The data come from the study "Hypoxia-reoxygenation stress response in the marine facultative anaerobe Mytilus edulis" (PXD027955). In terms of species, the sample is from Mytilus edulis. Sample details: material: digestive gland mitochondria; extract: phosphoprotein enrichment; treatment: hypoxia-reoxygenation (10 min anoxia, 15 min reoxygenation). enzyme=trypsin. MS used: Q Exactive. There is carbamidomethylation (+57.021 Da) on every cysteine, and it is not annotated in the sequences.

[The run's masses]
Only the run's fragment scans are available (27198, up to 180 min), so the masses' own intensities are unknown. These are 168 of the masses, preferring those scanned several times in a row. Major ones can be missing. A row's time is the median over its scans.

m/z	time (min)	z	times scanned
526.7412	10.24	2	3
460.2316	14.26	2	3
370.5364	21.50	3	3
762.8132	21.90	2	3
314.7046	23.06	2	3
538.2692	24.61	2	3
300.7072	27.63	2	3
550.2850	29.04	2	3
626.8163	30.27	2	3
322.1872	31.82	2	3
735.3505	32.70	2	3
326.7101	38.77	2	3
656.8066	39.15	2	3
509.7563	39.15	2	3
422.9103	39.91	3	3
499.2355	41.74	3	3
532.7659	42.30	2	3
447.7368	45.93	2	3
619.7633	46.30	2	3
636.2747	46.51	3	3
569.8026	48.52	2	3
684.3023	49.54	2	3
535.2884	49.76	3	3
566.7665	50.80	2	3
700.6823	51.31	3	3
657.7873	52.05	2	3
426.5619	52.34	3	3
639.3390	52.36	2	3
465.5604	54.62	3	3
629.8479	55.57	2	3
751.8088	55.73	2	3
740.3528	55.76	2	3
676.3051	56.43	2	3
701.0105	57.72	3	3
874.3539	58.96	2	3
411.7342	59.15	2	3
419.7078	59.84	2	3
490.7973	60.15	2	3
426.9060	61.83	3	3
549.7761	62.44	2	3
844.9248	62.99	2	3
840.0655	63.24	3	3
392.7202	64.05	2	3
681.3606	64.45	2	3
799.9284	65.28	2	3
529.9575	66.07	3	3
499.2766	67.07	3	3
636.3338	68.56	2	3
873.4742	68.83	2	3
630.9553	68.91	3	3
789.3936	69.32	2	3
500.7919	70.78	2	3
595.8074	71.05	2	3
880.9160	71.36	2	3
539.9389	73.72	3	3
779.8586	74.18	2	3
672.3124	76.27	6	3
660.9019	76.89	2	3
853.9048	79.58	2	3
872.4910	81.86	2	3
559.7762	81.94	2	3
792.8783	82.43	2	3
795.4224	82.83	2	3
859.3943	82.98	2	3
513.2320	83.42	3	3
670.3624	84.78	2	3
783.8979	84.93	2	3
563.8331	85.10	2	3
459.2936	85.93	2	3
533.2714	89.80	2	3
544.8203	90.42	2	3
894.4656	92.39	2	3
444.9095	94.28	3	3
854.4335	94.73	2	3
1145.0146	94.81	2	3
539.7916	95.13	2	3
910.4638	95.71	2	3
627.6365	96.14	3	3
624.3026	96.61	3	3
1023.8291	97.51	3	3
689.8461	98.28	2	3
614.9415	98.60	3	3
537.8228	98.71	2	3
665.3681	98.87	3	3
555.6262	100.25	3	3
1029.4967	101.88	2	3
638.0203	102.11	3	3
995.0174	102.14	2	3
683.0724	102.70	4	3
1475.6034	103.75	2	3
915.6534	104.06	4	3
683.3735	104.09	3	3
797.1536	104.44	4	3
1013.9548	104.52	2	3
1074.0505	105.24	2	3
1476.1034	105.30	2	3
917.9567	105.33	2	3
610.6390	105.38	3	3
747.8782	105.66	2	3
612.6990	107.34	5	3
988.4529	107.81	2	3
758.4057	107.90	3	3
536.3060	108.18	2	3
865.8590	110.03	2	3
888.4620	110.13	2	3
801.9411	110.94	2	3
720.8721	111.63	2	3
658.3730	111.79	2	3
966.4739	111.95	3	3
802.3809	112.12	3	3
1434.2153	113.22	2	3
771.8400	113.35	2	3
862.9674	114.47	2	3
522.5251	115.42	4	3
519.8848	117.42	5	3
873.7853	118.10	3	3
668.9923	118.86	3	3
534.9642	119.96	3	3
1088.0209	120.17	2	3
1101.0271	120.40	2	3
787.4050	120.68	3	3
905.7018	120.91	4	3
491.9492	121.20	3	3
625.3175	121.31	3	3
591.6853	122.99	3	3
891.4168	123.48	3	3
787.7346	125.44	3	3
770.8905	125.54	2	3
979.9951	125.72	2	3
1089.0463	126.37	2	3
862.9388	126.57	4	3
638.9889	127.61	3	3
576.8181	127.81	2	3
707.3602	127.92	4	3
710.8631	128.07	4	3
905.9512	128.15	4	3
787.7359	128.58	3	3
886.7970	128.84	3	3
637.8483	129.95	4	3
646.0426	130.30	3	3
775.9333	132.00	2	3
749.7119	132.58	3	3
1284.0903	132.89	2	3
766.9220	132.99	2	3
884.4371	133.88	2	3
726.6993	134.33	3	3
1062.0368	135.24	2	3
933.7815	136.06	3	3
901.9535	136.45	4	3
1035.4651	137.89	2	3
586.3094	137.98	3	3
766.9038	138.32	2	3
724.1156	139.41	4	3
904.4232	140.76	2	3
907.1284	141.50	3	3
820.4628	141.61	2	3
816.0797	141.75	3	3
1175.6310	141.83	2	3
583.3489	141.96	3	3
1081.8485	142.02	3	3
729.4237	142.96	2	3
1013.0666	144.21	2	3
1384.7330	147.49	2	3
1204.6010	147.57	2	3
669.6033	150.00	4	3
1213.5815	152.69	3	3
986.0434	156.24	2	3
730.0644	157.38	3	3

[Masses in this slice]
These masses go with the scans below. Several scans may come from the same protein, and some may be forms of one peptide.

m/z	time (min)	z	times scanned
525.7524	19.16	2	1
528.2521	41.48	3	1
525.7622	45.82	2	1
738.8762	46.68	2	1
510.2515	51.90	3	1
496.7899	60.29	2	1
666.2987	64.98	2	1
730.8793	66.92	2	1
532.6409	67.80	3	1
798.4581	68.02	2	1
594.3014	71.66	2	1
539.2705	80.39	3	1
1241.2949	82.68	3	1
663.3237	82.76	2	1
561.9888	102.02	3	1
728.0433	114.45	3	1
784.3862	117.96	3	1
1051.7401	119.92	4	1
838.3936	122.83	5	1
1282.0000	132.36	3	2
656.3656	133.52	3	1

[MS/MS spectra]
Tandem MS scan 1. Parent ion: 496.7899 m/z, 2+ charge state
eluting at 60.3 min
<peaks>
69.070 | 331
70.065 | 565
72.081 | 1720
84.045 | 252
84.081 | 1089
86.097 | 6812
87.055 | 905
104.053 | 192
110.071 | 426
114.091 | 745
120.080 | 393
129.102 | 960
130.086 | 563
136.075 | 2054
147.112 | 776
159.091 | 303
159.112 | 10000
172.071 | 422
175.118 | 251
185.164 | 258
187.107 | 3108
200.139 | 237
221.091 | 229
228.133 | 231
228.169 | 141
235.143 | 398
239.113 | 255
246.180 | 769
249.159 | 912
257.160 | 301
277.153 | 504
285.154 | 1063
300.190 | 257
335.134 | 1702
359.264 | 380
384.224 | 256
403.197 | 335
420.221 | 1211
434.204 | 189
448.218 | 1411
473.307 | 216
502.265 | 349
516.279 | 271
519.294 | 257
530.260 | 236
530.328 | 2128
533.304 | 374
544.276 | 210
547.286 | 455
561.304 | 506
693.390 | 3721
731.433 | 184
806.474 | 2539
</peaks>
Annotation:
147.112: y1 +K
246.180: y2 +V
359.264: y3 +I
473.307: y4 +N
530.328: y5 +G
693.390: y6 +Y
806.474: y7 +I
187.107: b2 +SV
300.190: b3 +I
129.102: y1-18
130.086: y1-17
228.169: y2-18
502.265: b5-18
159.112: a2
172.071: GN internal
200.139: NI-28 internal
221.091: YG internal
228.133: NI internal
249.159: IY-28 internal
277.153: IY internal
285.154: GNI internal
335.134: YGN internal
384.224: GNIV internal
448.218: IYGN internal
72.081: immonium V
84.081: immonium K-17
86.097: immonium L/I
87.055: immonium N
136.075: immonium Y
Call: SVIYGNIVK
Est. probability: 99%
Lower-ranked matches: none close
From: GNA12 (MEDL_1089, A0A8S3PPU4)

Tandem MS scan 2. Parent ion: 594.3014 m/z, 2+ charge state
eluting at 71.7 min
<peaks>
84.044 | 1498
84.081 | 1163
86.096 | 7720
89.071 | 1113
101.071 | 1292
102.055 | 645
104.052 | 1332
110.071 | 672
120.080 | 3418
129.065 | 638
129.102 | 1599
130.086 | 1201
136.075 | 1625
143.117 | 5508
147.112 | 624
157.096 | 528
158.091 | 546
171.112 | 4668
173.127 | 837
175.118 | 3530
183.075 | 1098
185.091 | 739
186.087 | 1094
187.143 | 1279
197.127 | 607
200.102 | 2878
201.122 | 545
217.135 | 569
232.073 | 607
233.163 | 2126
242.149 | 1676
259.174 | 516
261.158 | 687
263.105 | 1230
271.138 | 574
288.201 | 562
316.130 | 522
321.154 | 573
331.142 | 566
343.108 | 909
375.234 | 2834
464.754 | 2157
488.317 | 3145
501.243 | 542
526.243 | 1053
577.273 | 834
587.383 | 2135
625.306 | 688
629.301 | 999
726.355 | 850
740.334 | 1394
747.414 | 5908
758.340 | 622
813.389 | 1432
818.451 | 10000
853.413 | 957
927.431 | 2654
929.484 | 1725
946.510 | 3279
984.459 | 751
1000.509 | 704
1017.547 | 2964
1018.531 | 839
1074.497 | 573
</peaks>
Annotation:
175.118: y1 +R
526.243: y4 +GMY
625.306: y5 +V
726.355: y6 +T
813.389: y7 +S
927.431: y8 +N
1074.497: y9 +F
261.158: b2 +LF
158.091: y1-17
321.154: y2-17
233.163: a2
86.096: immonium L/I
104.052: immonium M
120.080: immonium F
136.075: immonium Y
Call: LFNSTVGMYR
Est. probability: 90%
Lower-ranked matches: none close
From: Transmembrane protein 223 (MEDL_64887, A0A8S3V712)
Another precursor seems to contribute: TTMLYICER/2 at m/z 593.78, with y4 577.273, y5 740.334, y6 853.413, y7 984.459

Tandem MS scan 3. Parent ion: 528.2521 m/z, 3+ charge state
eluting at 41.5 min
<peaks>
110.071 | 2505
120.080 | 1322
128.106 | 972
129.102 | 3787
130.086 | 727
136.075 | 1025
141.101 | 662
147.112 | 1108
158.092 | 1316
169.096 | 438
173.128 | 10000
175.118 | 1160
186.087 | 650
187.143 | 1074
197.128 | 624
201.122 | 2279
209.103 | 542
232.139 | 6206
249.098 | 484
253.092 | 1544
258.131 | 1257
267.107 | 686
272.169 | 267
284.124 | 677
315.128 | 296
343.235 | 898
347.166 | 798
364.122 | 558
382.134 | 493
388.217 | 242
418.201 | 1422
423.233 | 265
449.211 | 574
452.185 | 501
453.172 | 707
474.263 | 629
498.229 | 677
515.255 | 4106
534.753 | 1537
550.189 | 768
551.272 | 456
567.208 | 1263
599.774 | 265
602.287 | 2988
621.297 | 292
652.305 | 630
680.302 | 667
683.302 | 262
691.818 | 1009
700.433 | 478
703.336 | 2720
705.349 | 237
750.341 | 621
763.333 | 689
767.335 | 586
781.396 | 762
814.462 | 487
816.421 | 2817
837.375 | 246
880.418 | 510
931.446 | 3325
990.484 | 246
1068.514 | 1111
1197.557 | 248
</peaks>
Annotation:
175.118: y1 +R
232.139: y2 +G
347.166: y3 +D
418.201: y4 +A
258.131: y5^2 +P
602.287: y6 +S
703.336: y7 +T
816.421: y8 +L
931.446: y9 +D
1197.557: y11 +EH
691.818: y13^2 +NA
201.122: b2 +TV
515.255: b5 +NAE
652.305: b6 +H
767.335: b7 +D
880.418: b8 +L
1068.514: b10 +TS
534.753: b10^2
158.092: y1-17
683.302: y13-17^2
498.229: b5-17
173.128: a2
141.101: PA-28 internal
169.096: PA internal
186.087: NA internal
249.098: EH-18 internal
253.092: HD internal
267.107: EH internal
284.124: PAD internal
315.128: NAE internal
364.122: EHD-18 internal
382.134: EHD internal
453.172: AEHD internal
110.071: immonium H
Call: TVNAEHDLTSPADGR
Est. probability: 99%
Lower-ranked matches: none close
From: phosphatidylserine decarboxylase (MEDL_65859, A0A8S3V9Y8)

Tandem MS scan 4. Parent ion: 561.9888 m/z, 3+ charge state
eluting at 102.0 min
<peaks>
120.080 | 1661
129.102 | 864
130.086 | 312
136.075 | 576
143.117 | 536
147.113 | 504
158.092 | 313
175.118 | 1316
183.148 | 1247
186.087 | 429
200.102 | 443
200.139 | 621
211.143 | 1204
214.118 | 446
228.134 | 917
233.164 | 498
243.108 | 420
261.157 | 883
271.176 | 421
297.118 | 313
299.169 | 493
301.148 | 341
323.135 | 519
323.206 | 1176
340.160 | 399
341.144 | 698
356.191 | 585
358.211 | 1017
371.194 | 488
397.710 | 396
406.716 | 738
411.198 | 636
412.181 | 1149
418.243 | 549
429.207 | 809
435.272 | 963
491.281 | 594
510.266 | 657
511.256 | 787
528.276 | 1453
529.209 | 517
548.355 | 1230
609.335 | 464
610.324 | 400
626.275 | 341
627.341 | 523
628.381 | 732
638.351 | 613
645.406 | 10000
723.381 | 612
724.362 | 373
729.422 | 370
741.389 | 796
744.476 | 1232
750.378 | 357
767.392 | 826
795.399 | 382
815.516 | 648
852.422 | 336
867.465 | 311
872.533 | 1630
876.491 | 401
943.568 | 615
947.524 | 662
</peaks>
Annotation:
175.118: y1 +R
435.272: y3 +FL
548.355: y4 +L
645.406: y5 +P
323.206: y5^2
744.476: y6 +V
815.516: y7 +A
872.533: y8 +G
943.568: y9 +A
628.381: y12^2 +VVN
429.207: b4
528.276: b5 +V
627.341: b6 +V
741.389: b7 +N
158.092: y1-17
271.176: y2-17
418.243: y3-17
340.160: b3-18
341.144: b3-17
411.198: b4-18
412.181: b4-17
510.266: b5-18
511.256: b5-17
609.335: b6-18
610.324: b6-17
723.381: b7-18
724.362: b7-17
795.399: b8-17
852.422: b9-17
183.148: PL-28 internal
186.087: NA internal
200.102: QA internal
211.143: PL internal
214.118: VN internal
233.164: LF-28 internal
243.108: NAG internal
261.157: LF internal
299.169: QAV internal
301.148: TQA internal
358.211: PLF internal
120.080: immonium F
Call: QTQAVVNAGAVPLFLR
Est. probability: 99%
Lower-ranked matches: none close
From: Importin subunit alpha (MEDL_68269, A0A8S3VH45)
Another precursor seems to contribute: NIQAEEMVEFSSGLK/3 at m/z 561.27, with y1 147.113, b2 228.134, b3 356.191, y5 491.281, y6 638.351, y7 767.392

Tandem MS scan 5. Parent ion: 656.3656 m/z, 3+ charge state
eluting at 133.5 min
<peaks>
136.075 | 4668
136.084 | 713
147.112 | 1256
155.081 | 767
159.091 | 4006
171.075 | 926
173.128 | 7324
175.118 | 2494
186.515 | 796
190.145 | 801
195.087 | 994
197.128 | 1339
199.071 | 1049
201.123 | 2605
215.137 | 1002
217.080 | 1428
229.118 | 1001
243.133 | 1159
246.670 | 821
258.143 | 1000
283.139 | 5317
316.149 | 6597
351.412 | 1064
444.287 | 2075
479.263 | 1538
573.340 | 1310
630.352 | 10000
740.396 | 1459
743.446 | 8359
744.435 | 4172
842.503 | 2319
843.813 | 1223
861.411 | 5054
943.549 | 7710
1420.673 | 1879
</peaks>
Annotation:
175.118: y1 +R
444.287: y4 +GIV
573.340: y5 +E
630.352: y6 +G
743.446: y7 +L
842.503: y8 +V
943.549: y9 +T
201.123: b2 +SL
316.149: b3 +D
173.128: a2
155.081: PG internal
197.128: IT-18 internal
215.137: IT internal
229.118: LD internal
283.139: PGQ internal
Call: SLDVVDPGQITVLGEGIVR
Est. probability: 99%
Lower-ranked matches: none close
From: FLNA (MEDL_63520, A0A8S3VDG6)

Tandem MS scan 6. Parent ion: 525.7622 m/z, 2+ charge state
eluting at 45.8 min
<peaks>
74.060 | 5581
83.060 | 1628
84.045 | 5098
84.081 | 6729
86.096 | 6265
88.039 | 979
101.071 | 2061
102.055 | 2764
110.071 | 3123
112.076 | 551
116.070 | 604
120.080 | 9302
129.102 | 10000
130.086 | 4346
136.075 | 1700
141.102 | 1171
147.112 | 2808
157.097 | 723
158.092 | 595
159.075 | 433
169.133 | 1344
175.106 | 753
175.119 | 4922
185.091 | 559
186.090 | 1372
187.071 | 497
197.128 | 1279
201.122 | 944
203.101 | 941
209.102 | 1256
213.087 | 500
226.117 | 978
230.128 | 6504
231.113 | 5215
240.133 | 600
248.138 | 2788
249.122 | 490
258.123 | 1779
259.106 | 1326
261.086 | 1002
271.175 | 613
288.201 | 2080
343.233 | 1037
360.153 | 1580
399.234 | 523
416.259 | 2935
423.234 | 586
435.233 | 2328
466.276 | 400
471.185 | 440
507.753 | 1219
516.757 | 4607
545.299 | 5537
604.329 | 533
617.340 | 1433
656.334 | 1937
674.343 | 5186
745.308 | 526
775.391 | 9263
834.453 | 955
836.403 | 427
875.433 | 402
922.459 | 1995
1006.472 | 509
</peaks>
Annotation:
175.119: y1 +R
288.201: y2 +L
416.259: y3 +Q
545.299: y4 +E
674.343: y5 +E
775.391: y6 +T
922.459: y7 +F
158.092: y1-17
271.175: y2-17
399.234: y3-17
656.334: y5-18
258.123: b2-18
259.106: b2-17
360.153: b3-17
745.308: b6-18
101.071: a1
248.138: a2
516.757: p-18^2
231.113: FT-18 internal
249.122: FT internal
74.060: immonium T
84.045: immonium E-18
86.096: immonium L/I
102.055: immonium E
120.080: immonium F
Call: QFTEEQLR
Est. probability: 99%
Lower-ranked matches: none close
From: Transgelin (MEDL_38636, A0A8S3T4M4)

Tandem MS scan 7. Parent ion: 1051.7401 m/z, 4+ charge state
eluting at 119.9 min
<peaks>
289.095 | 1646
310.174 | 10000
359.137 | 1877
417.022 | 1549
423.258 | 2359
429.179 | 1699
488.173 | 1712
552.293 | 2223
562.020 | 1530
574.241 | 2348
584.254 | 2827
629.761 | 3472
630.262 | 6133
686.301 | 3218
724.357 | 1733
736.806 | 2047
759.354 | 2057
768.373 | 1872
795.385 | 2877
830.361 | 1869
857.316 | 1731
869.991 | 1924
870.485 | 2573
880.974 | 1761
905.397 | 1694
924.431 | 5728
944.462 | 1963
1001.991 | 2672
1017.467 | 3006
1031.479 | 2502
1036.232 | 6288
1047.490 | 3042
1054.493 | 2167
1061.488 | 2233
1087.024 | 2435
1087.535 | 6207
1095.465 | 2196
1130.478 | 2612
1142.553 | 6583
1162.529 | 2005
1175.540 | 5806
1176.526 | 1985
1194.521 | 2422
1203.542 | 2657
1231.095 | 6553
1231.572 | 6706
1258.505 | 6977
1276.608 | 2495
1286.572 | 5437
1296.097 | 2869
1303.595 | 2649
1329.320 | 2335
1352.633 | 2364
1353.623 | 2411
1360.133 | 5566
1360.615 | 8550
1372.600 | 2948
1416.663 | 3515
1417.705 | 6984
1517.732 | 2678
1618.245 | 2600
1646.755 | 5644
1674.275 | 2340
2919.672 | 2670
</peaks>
Annotation:
310.174: y2 +YK
423.258: y3 +I
552.293: y4 +E
795.385: y6 +NE
924.431: y7 +E
1061.488: y8 +H
1175.540: y9 +N
1303.595: y10 +Q
1416.663: y11 +L
1517.732: y12 +T
759.354: y12^2
1646.755: y13 +E
944.462: y15^2 +KI
1001.991: y16^2 +D
1087.024: y18^2 +GL
1231.572: y20^2 +CQ[Deamidated]
1296.097: y21^2 +E
1360.615: y22^2 +E
1674.275: y27^2
1276.608: y31^3
429.179: b8^2
1130.478: b10 +IC
1258.505: b11 +Q
629.761: b11^2
686.301: b12^2 +L
1286.572: y10-17
1142.553: y19-18^2
359.137: b4-18
488.173: b5-18
1194.521: b11-64
1047.490: p-17^4
289.095: CQ internal
1087.535: y18^2 13C
Call: M[Oxidation]AGTEVDHICQLIEECQ[Deamidated]GLDKIETLQNHENEEIYK
Est. probability: 55%
Lower-ranked matches: M[Oxidation]AGTEVDHICQLIEECQGLDKIETLQNHENEEIYK isolated at M+1 (35%)
The 1 Da shift has two readings: isotope or deamidation.
From: Importin subunit alpha (MEDL_68269, A0A8S3VH45)

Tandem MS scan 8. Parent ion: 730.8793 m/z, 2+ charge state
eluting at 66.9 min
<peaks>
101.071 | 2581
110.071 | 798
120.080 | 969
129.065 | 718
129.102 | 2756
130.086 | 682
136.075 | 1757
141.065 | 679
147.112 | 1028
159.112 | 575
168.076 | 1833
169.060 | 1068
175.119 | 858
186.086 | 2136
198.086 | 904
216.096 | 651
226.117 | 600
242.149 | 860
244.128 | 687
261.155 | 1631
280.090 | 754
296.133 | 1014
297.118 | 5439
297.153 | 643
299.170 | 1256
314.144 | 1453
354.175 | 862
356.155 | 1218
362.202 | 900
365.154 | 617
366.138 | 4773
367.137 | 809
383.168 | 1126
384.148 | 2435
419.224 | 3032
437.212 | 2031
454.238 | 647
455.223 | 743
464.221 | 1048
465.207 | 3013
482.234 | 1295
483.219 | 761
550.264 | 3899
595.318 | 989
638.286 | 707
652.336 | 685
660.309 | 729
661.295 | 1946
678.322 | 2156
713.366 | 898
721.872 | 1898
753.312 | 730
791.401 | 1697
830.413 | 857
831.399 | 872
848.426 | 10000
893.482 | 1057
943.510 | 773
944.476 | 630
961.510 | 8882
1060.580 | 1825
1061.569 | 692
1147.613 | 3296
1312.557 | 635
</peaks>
Annotation:
147.112: y1 +K
261.155: y2 +N
362.202: y3 +T
419.224: y4 +G
550.264: y5 +M
678.322: y6 +Q
791.401: y7 +L
848.426: y8 +G
961.510: y9 +I
1060.580: y10 +V
1147.613: y11 +S
186.086: b2 +QG
314.144: b3 +Q
129.102: y1-18
130.086: y1-17
244.128: y2-17
660.309: y6-18
661.295: y6-17
830.413: y8-18
831.399: y8-17
944.476: y9-17
168.076: b2-18
169.060: b2-17
296.133: b3-18
297.118: b3-17
383.168: b4-18
384.148: b4-17
482.234: b5-18
483.219: b5-17
595.318: b6-18
652.336: b7-18
893.482: b9-18
101.071: a1
721.872: p-18^2
198.086: QS-18 internal
216.096: QS internal
242.149: LQ internal
299.170: GLQ internal
Call: QGQSVIGLQMGTNK
Est. probability: 99%
Lower-ranked matches: none close
From: Transgelin (MEDL_38636, A0A8S3T4M4)

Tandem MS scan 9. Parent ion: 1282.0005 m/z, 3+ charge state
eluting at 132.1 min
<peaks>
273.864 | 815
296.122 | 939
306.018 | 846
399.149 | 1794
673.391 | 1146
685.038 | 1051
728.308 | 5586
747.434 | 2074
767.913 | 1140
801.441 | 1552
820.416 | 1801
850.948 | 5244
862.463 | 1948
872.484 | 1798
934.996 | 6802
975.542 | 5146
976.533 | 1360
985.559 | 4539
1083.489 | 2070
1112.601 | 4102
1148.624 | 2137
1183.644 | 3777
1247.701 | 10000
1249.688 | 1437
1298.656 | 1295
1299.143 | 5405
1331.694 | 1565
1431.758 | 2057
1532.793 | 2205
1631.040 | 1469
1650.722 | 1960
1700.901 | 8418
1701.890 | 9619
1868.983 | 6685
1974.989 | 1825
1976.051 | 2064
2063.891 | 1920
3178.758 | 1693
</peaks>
Annotation: -
Call: no reliable match
Seems to contain ions of: KGSITSVQAIYVPADDLTDPAPATTFAHLDATTVLSR/3 at m/z 1281.67, with b7 673.391, y7 747.434, b8 801.441, y8 862.463, b9 872.484, y9 975.542, y10 1112.601, b11 1148.624, y11 1183.644, b12 1247.701, y13 1431.758, y16 1700.901, y18 1868.983, b19 1974.989

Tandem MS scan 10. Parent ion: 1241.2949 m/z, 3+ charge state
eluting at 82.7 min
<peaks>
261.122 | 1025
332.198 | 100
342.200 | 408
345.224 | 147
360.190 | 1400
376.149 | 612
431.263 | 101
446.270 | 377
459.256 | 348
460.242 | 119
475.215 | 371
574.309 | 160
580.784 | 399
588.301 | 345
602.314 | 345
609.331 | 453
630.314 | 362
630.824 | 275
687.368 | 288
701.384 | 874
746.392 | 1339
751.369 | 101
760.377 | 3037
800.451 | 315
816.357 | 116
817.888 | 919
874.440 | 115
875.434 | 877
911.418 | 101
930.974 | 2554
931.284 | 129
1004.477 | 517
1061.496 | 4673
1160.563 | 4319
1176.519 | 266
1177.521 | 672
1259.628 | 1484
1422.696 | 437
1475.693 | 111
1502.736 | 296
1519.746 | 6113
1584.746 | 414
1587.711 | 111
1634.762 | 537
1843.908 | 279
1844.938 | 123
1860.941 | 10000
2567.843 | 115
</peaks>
Annotation: -
Call: unknown

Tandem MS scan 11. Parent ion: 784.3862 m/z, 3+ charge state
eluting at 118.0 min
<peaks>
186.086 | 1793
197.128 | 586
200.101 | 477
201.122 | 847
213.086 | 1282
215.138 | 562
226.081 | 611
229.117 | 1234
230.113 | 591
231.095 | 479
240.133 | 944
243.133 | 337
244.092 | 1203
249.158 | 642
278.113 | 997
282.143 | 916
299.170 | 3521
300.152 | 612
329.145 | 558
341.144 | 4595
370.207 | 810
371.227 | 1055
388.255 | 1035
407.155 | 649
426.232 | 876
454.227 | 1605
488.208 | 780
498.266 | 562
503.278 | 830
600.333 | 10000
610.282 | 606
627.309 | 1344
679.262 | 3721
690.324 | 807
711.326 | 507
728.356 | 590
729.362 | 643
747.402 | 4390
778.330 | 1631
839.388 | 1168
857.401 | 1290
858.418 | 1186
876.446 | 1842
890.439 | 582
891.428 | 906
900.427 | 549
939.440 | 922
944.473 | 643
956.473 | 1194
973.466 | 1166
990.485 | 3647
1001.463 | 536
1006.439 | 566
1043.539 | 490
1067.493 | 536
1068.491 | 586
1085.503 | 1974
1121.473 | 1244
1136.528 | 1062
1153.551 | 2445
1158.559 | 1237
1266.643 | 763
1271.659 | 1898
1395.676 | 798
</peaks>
Annotation:
388.255: y3 +QIK
503.278: y4 +D
600.333: y5 +P
747.402: y6 +F
876.446: y7 +E
990.485: y8 +N
1153.551: y9 +Y
1266.643: y10 +L
1395.676: y11 +E
186.086: b2 +NA
299.170: b3 +L
370.207: b4 +A
498.266: b5 +Q
627.309: b6 +E
728.356: b7 +T
857.401: b8 +E
956.473: b9 +V
1085.503: b10 +E
371.227: y3-17
973.466: y8-17
1136.528: y9-17
282.143: b3-17
610.282: b6-17
711.326: b7-17
839.388: b8-18
939.440: b9-17
1067.493: b10-18
1068.491: b10-17
200.101: AQ internal
201.122: EV-28 internal
213.086: PD internal
215.138: EL-28 internal
226.081: NE-18 internal
229.117: EV internal
231.095: ET internal
243.133: EL internal
244.092: NE internal
278.113: YN internal
329.145: AQE internal
341.144: PDQ internal
407.155: YNE internal
454.227: PDQI internal
Call: NALAQETEVELYNEFPDQIK
Est. probability: 99%
Lower-ranked matches: none close
From: RAB7A (MEDL_13479, A0A8S3QPF3)

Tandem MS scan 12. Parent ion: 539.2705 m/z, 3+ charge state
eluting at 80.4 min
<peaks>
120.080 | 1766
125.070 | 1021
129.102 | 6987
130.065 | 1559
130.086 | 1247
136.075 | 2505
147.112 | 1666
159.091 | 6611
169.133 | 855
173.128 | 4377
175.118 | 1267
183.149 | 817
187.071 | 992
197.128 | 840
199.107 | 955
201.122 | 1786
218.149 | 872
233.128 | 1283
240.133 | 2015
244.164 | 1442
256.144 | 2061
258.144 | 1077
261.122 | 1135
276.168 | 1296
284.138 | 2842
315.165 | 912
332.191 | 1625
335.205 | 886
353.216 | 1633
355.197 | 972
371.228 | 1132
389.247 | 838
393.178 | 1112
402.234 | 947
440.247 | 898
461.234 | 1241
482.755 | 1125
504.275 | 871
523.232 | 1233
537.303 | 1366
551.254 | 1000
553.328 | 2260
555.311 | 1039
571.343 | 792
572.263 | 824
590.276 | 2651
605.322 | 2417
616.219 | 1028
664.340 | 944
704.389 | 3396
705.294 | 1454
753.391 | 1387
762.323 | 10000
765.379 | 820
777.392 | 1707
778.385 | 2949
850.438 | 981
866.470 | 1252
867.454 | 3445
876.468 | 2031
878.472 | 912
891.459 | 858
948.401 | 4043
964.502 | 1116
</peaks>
Annotation:
147.112: y1 +K
218.149: y2 +A
332.191: y3 +N
461.234: y4 +E
590.276: y5 +E
762.323: y7 +GD
948.401: y8 +W
523.232: y9^2 +P
258.144: b2 +EK
371.228: b3 +L
571.343: b5 +SI
129.102: y1-18
130.086: y1-17
201.122: y2-17
315.165: y3-17
572.263: y5-18
240.133: b2-18
353.216: b3-18
440.247: b4-18
553.328: b5-18
159.091: immonium W
Call: EKLSIPWGDEENAK
Est. probability: 99%
Lower-ranked matches: none close
From: GNA12 (MEDL_1089, A0A8S3PPU4)

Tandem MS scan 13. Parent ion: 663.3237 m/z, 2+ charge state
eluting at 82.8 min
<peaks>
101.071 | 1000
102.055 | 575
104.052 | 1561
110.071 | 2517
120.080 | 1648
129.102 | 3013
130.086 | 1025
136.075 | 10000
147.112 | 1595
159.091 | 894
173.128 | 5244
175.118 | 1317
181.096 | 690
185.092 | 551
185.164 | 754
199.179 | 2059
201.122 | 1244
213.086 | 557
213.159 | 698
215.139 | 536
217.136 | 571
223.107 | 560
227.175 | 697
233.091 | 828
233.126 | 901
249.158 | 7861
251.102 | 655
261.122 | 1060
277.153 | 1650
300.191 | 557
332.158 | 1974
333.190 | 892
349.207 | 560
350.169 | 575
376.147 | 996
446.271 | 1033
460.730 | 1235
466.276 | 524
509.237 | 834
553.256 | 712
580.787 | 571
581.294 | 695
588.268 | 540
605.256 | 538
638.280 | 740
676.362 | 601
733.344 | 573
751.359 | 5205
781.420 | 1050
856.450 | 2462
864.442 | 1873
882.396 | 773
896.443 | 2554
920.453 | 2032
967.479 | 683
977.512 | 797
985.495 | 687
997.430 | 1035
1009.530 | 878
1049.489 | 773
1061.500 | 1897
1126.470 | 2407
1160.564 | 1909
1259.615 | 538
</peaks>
Annotation:
147.112: y1 +K
333.190: y2 +W
446.271: y3 +L
676.362: y5 +TE
920.453: y7 +PM[Oxidation]
460.730: y7^2
1049.489: y8 +E
277.153: b2 +YI
129.102: y1-18
130.086: y1-17
856.450: y7-64
985.495: y8-64
249.158: a2
588.268: PM[Oxidation]TEL internal
102.055: immonium E
104.052: immonium M
136.075: immonium Y
159.091: immonium W
Call: YIEPM[Oxidation]TELWK
Est. probability: 99%
Lower-ranked matches: none close
From: GNA12 (MEDL_1089, A0A8S3PPU4)

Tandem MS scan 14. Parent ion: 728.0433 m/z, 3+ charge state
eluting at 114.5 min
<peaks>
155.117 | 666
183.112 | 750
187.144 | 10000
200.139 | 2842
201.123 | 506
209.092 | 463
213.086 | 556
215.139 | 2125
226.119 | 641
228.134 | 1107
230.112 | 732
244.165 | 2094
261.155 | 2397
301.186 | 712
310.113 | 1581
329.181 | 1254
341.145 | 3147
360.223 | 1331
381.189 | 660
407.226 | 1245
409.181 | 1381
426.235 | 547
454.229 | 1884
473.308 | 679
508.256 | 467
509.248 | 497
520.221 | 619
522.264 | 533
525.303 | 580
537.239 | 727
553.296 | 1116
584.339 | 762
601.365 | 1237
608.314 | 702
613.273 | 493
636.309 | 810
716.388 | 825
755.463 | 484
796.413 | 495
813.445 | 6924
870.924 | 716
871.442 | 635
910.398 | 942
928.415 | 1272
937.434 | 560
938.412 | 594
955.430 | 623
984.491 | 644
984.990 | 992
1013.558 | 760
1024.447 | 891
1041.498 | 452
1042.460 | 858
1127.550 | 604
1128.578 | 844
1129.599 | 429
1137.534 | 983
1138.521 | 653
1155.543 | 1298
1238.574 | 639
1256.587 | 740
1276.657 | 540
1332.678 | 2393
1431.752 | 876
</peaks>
Annotation: -
Call: none found

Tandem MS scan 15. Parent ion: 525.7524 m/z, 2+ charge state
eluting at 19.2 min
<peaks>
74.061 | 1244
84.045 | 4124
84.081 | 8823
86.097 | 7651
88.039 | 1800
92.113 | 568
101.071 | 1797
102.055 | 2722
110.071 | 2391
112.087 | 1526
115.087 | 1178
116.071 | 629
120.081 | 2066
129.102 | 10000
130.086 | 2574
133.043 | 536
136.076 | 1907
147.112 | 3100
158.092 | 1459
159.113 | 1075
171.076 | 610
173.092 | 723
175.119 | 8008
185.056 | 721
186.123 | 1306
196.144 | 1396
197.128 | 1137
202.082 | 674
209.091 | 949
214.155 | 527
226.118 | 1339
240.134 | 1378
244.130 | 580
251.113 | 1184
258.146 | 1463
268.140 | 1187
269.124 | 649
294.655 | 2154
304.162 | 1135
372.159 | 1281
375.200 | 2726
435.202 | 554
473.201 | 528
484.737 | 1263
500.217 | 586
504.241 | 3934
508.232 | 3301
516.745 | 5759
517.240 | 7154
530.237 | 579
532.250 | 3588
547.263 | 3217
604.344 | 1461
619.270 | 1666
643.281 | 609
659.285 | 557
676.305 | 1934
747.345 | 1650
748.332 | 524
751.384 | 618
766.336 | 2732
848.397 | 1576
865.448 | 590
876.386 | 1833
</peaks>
Annotation:
175.119: y1 +R
304.162: y2 +E
375.200: y3 +A
504.241: y4 +E
619.270: y5 +D
766.336: y6 +F
547.263: b4
676.305: b5 +E
747.345: b6 +A
876.386: b7 +E
158.092: y1-17
748.332: y6-18
268.140: b2-17
530.237: b4-17
659.285: b5-17
101.071: a1
516.745: p-18^2
517.240: p-17^2
84.045: immonium E-18
88.039: immonium D
102.055: immonium E
112.087: immonium R-17
120.081: immonium F
Call: QRFDEAER
Est. probability: 99%
Lower-ranked matches: none close
From: MYO1 (MEDL_47296, A0A8S3TTT4)

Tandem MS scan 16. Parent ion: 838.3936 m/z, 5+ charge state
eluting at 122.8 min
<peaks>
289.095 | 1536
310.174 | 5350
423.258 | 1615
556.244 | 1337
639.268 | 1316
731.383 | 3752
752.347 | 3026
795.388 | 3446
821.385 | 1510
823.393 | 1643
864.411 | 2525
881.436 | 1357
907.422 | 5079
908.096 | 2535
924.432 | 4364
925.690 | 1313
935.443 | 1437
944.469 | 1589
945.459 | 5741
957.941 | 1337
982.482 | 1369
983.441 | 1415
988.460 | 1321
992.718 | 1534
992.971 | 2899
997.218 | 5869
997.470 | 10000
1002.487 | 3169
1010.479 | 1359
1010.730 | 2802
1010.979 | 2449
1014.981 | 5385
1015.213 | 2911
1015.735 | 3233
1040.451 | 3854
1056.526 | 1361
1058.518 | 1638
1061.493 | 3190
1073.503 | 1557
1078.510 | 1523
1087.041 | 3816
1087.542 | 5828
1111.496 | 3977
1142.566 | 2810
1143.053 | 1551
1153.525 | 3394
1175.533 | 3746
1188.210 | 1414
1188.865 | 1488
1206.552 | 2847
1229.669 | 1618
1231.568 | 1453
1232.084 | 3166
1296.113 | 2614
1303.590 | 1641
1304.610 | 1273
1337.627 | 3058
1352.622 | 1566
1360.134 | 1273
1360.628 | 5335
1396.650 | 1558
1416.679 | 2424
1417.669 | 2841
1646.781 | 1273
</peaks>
Annotation:
310.174: y2 +YK
423.258: y3 +I
795.388: y6 +NEE
924.432: y7 +E
1061.493: y8 +H
1175.533: y9 +N
1303.590: y10 +Q
1416.679: y11 +L
1646.781: y13 +ET
944.469: y15^2 +KI
1058.518: y17^2 +LD
1087.041: y18^2 +G
1360.134: y22^2
982.482: y24^3 +LI
1078.510: y26^3 +CQ
1352.622: y34^3
992.971: y16-18^2
1142.566: y19-17^2
1087.542: y18^2 13C
1360.628: y22^2 13C
Call: MAGTEVDHICQLIEECQGLDKIETLQNHENEEIYK isolated at M+1
Est. probability: 70%
Lower-ranked matches: MAGTEVDHICQLIEECQ[Deamidated]GLDKIETLQNHENEEIYK (15%)
The 1 Da shift has two readings: isotope or deamidation.
From: Importin subunit alpha (MEDL_68269, A0A8S3VH45)

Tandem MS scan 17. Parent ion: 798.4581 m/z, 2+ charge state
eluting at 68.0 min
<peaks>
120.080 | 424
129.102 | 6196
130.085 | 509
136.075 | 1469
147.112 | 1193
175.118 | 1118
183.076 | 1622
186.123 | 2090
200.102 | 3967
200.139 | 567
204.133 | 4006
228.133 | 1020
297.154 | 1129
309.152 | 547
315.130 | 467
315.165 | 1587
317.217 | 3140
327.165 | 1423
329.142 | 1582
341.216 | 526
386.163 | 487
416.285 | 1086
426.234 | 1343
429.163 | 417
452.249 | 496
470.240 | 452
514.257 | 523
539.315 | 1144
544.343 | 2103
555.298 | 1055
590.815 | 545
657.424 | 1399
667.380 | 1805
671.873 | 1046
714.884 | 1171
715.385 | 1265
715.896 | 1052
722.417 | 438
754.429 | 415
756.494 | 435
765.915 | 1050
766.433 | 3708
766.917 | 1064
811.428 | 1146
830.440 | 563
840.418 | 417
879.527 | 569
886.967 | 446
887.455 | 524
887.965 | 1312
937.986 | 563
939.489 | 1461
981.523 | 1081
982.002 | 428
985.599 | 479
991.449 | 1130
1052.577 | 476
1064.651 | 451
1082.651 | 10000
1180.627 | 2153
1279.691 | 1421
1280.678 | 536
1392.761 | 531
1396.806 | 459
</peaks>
Annotation:
147.112: y1 +K
204.133: y2 +G
317.217: y3 +I
416.285: y4 +V
544.343: y6 +GA
657.424: y7 +L
756.494: y8 +V
985.599: y10 +TQ
1082.651: y11 +P
1396.806: y14 +EGK
200.102: b2 +AQ
329.142: b3 +E
386.163: b4 +G
514.257: b5 +K
840.418: b8 +PTQ
939.489: b9 +V
1052.577: b10 +L
555.298: b11^2 +G
1180.627: b12 +A
590.815: b12^2
1279.691: b13 +V
129.102: y1-18
130.085: y1-17
186.123: y2-18
1064.651: y11-18
754.429: y15-17^2
183.076: b2-17
200.139: QV-28 internal
228.133: QV internal
297.154: EGK-18 internal
309.152: PTQ-18 internal
315.130: QEG internal
315.165: EGK internal
327.165: PTQ internal
341.216: QVL internal
426.234: PTQV internal
539.315: PTQVL internal
Call: AQEGKPTQVLGAVIGK
Est. probability: 99%
Lower-ranked matches: none close
From: COP9 signalosome complex subunit 6 (MEDL_37643, A0A8S3T1L2)

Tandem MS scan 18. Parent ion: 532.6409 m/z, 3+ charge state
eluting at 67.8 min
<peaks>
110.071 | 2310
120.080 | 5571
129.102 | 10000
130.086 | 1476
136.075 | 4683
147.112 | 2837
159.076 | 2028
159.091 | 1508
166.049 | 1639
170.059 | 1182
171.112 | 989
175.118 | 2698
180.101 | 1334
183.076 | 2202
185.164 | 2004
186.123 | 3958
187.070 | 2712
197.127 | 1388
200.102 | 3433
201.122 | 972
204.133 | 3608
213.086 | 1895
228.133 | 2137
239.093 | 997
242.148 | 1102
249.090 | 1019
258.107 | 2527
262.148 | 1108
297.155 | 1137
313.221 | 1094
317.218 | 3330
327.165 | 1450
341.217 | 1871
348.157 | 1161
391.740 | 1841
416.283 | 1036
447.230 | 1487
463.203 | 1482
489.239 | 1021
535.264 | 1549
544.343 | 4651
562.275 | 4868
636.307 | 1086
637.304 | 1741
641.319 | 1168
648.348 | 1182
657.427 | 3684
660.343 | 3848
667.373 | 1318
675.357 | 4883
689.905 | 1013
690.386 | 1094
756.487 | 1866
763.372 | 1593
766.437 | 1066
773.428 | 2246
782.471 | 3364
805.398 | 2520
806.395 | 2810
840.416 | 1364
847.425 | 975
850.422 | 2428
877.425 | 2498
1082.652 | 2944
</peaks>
Same neutral mass as scan 17, in a different charge state and at about the same time. Shared peaks include scan 17's y1, y2, y3, y4, y6, y7, y8 and y11.
Annotation:
147.112: y1 +K
204.133: y2 +G
317.218: y3 +I
416.283: y4 +V
544.343: y6 +GA
657.427: y7 +L
756.487: y8 +V
1082.652: y11 +PTQ
200.102: b2 +AQ
840.416: b8
129.102: y1-18
130.086: y1-17
186.123: y2-18
689.905: y14-18^2
183.076: b2-17
297.155: b6-18^2
228.133: GAV internal
242.148: LGA internal
327.165: PTQ internal
341.217: QVL internal
Call: AQEGKPTQVLGAVIGK
Est. probability: 99%
Lower-ranked matches: none close
From: COP9 signalosome complex subunit 6 (MEDL_37643, A0A8S3T1L2)
Another precursor seems to contribute: M[Oxidation]TVVQSYIGGVHYK/3 at m/z 533.27, with b2 249.090, b3 348.157, y3 447.230, y6 660.343, y7 773.428

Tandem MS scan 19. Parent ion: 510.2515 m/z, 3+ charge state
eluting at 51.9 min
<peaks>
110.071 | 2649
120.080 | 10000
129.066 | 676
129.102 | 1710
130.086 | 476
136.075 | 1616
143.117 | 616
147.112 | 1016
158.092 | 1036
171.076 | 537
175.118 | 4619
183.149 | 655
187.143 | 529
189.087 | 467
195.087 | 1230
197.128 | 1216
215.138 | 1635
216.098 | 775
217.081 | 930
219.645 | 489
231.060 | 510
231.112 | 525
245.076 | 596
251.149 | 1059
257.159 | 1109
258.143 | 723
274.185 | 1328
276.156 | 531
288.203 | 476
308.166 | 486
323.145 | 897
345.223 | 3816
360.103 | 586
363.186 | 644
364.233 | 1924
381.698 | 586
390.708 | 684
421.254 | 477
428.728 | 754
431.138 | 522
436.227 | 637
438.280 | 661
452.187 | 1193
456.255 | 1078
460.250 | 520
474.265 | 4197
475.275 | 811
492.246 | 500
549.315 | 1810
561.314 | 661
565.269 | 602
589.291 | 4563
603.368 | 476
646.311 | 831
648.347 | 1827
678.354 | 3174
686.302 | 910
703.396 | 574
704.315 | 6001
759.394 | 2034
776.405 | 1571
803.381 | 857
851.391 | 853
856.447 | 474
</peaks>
Annotation:
175.118: y1 +R
274.185: y2 +V
345.223: y3 +A
474.265: y4 +E
589.291: y5 +D
704.315: y6 +D
851.391: y7 +F
364.233: b3 +IIH
421.254: b4 +G
549.315: b5 +Q
678.354: b6 +E
158.092: y1-17
257.159: y2-17
456.255: y4-18
686.302: y6-18
195.087: HG internal
217.081: DE-28 internal
231.060: DD internal
245.076: DE internal
251.149: IH internal
323.145: HGQ internal
360.103: DDE internal
431.138: DDEA internal
436.227: IHGQ internal
452.187: HGQE internal
110.071: immonium H
120.080: immonium F
Call: IIHGQEFDDEAVR
Est. probability: 99%
Lower-ranked matches: none close
From: GNA12 (MEDL_1089, A0A8S3PPU4)

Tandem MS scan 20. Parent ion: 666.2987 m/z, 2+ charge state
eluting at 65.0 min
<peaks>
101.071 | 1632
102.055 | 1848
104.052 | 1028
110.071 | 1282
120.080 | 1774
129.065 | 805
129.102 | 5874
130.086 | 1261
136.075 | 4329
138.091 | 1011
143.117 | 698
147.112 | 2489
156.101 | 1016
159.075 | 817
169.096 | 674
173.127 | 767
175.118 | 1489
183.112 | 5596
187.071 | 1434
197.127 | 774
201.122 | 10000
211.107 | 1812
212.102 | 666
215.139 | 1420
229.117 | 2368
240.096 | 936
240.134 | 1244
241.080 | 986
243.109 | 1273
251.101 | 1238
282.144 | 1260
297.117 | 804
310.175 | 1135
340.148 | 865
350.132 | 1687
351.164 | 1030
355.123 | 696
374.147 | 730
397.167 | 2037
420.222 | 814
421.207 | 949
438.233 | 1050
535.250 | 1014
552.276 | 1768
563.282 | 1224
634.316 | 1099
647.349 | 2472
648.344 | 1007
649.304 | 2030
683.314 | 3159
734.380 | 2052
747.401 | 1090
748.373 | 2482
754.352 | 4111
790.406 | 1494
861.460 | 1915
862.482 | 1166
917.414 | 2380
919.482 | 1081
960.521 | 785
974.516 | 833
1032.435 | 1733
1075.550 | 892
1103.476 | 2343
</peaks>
Annotation:
147.112: y1 +K
310.175: y2 +Y
438.233: y3 +Q
552.276: y4 +N
683.314: y5 +M
754.352: y6 +A
917.414: y7 +Y
1032.435: y8 +D
1103.476: y9 +A
229.117: b2 +EV
129.102: y1-18
130.086: y1-17
420.222: y3-18
421.207: y3-17
535.250: y4-17
211.107: b2-18
282.144: b3-18
397.167: b4-18
102.055: a1
201.122: a2
159.075: AD-28 internal
187.071: AD internal
243.109: NQ internal
350.132: ADY internal
374.147: MNQ internal
101.071: immonium Q
104.052: immonium M
136.075: immonium Y
Call: EVADYAMNQYK
Est. probability: 99%
Lower-ranked matches: none close
From: alanine--glyoxylate transaminase (MEDL_37906, A0A8S3T2C7)

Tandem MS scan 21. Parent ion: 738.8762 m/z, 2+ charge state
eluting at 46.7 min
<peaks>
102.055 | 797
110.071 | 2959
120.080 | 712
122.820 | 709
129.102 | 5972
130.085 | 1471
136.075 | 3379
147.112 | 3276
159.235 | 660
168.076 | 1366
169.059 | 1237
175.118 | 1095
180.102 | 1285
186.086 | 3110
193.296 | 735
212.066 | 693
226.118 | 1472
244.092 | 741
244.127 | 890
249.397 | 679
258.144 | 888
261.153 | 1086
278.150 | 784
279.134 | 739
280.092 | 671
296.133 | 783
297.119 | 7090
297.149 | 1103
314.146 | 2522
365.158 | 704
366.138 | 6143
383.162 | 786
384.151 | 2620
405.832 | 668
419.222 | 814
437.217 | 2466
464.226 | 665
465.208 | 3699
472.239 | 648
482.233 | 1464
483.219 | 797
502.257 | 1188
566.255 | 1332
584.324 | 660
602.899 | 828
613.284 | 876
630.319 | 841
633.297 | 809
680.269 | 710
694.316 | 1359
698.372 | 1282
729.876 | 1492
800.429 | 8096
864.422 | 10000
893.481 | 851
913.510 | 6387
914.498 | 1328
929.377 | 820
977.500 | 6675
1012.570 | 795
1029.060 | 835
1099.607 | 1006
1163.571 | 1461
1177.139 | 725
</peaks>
Against scan 8, the neutral mass is about 15.99 Da heavier. Shared peaks include scan 8's b2, b3, y1, y2 and y4. Shifted by that mass: that scan's y5 to 566.255, y6 to 694.316, y8 to 864.422, y9 to 977.500.
Annotation:
147.112: y1 +K
261.153: y2 +N
419.222: y4 +GT
566.255: y5 +M[Oxidation]
694.316: y6 +Q
864.422: y8 +GL
977.500: y9 +I
186.086: b2 +QG
314.146: b3 +Q
129.102: y1-18
130.085: y1-17
244.127: y2-17
502.257: y5-64
630.319: y6-64
913.510: y9-64
1012.570: y10-64
1099.607: y11-64
168.076: b2-18
169.059: b2-17
296.133: b3-18
297.119: b3-17
383.162: b4-18
384.151: b4-17
482.233: b5-18
483.219: b5-17
893.481: b9-18
729.876: p-18^2
Call: QGQSVIGLQM[Oxidation]GTNK
Est. probability: 99%
Lower-ranked matches: none close
From: Transgelin (MEDL_38636, A0A8S3T4M4)

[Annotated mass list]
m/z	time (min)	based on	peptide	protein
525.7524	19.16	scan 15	QRFDEAER	MYO1 (A0A8S3TTT4)
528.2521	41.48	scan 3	TVNAEHDLTSPADGR	phosphatidylserine decarboxylase (A0A8S3V9Y8)
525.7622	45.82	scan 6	QFTEEQLR	Transgelin (A0A8S3T4M4)
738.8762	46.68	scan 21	QGQSVIGLQM[Oxidation]GTNK	Transgelin (A0A8S3T4M4)
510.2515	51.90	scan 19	IIHGQEFDDEAVR	GNA12 (A0A8S3PPU4)
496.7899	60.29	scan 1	SVIYGNIVK	GNA12 (A0A8S3PPU4)
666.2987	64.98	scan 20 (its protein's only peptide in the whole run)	EVADYAMNQYK	alanine--glyoxylate transaminase (A0A8S3T2C7) (rests on one peptide)
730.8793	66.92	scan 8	QGQSVIGLQMGTNK	Transgelin (A0A8S3T4M4)
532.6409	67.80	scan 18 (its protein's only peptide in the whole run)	AQEGKPTQVLGAVIGK	COP9 signalosome complex subunit 6 (A0A8S3T1L2) (rests on one peptide)
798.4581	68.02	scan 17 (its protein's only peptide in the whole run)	AQEGKPTQVLGAVIGK	COP9 signalosome complex subunit 6 (A0A8S3T1L2) (rests on one peptide)
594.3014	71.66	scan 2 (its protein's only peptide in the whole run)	LFNSTVGMYR	Transmembrane protein 223 (A0A8S3V712) (rests on one peptide)
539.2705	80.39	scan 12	EKLSIPWGDEENAK	GNA12 (A0A8S3PPU4)
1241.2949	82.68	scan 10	unknown	-
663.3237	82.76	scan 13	YIEPM[Oxidation]TELWK	GNA12 (A0A8S3PPU4)
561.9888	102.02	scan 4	QTQAVVNAGAVPLFLR	Importin subunit alpha (A0A8S3VH45)
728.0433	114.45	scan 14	unknown	-
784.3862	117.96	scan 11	NALAQETEVELYNEFPDQIK	RAB7A (A0A8S3QPF3)
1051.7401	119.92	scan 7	M[Oxidation]AGTEVDHICQLIEECQ[Deamidated]GLDKIETLQNHENEEIYK (uncertain)	Importin subunit alpha (A0A8S3VH45)
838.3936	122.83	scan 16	MAGTEVDHICQLIEECQGLDKIETLQNHENEEIYK isolated at M+1 (uncertain)	Importin subunit alpha (A0A8S3VH45)
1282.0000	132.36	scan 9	unknown	-
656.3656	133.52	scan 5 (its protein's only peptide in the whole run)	SLDVVDPGQITVLGEGIVR	FLNA (A0A8S3VDG6) (rests on one peptide)

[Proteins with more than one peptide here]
- Scans 1, 12, 13 and 19: 4 peptides of GNA12 (MEDL_1089, A0A8S3PPU4). These scans cover residues 60-72, 76-84, 94-107 and 129-138 of its 288 residues.
- Scans 4, 7 and 16: 2 peptides of Importin subunit alpha (MEDL_68269, A0A8S3VH45). These scans cover residues 148-163 and 440-474 of its 518 residues.
- Scans 6, 8 and 21: 2 peptides of Transgelin (MEDL_38636, A0A8S3T4M4). These scans cover residues 155-176 of its 193 residues.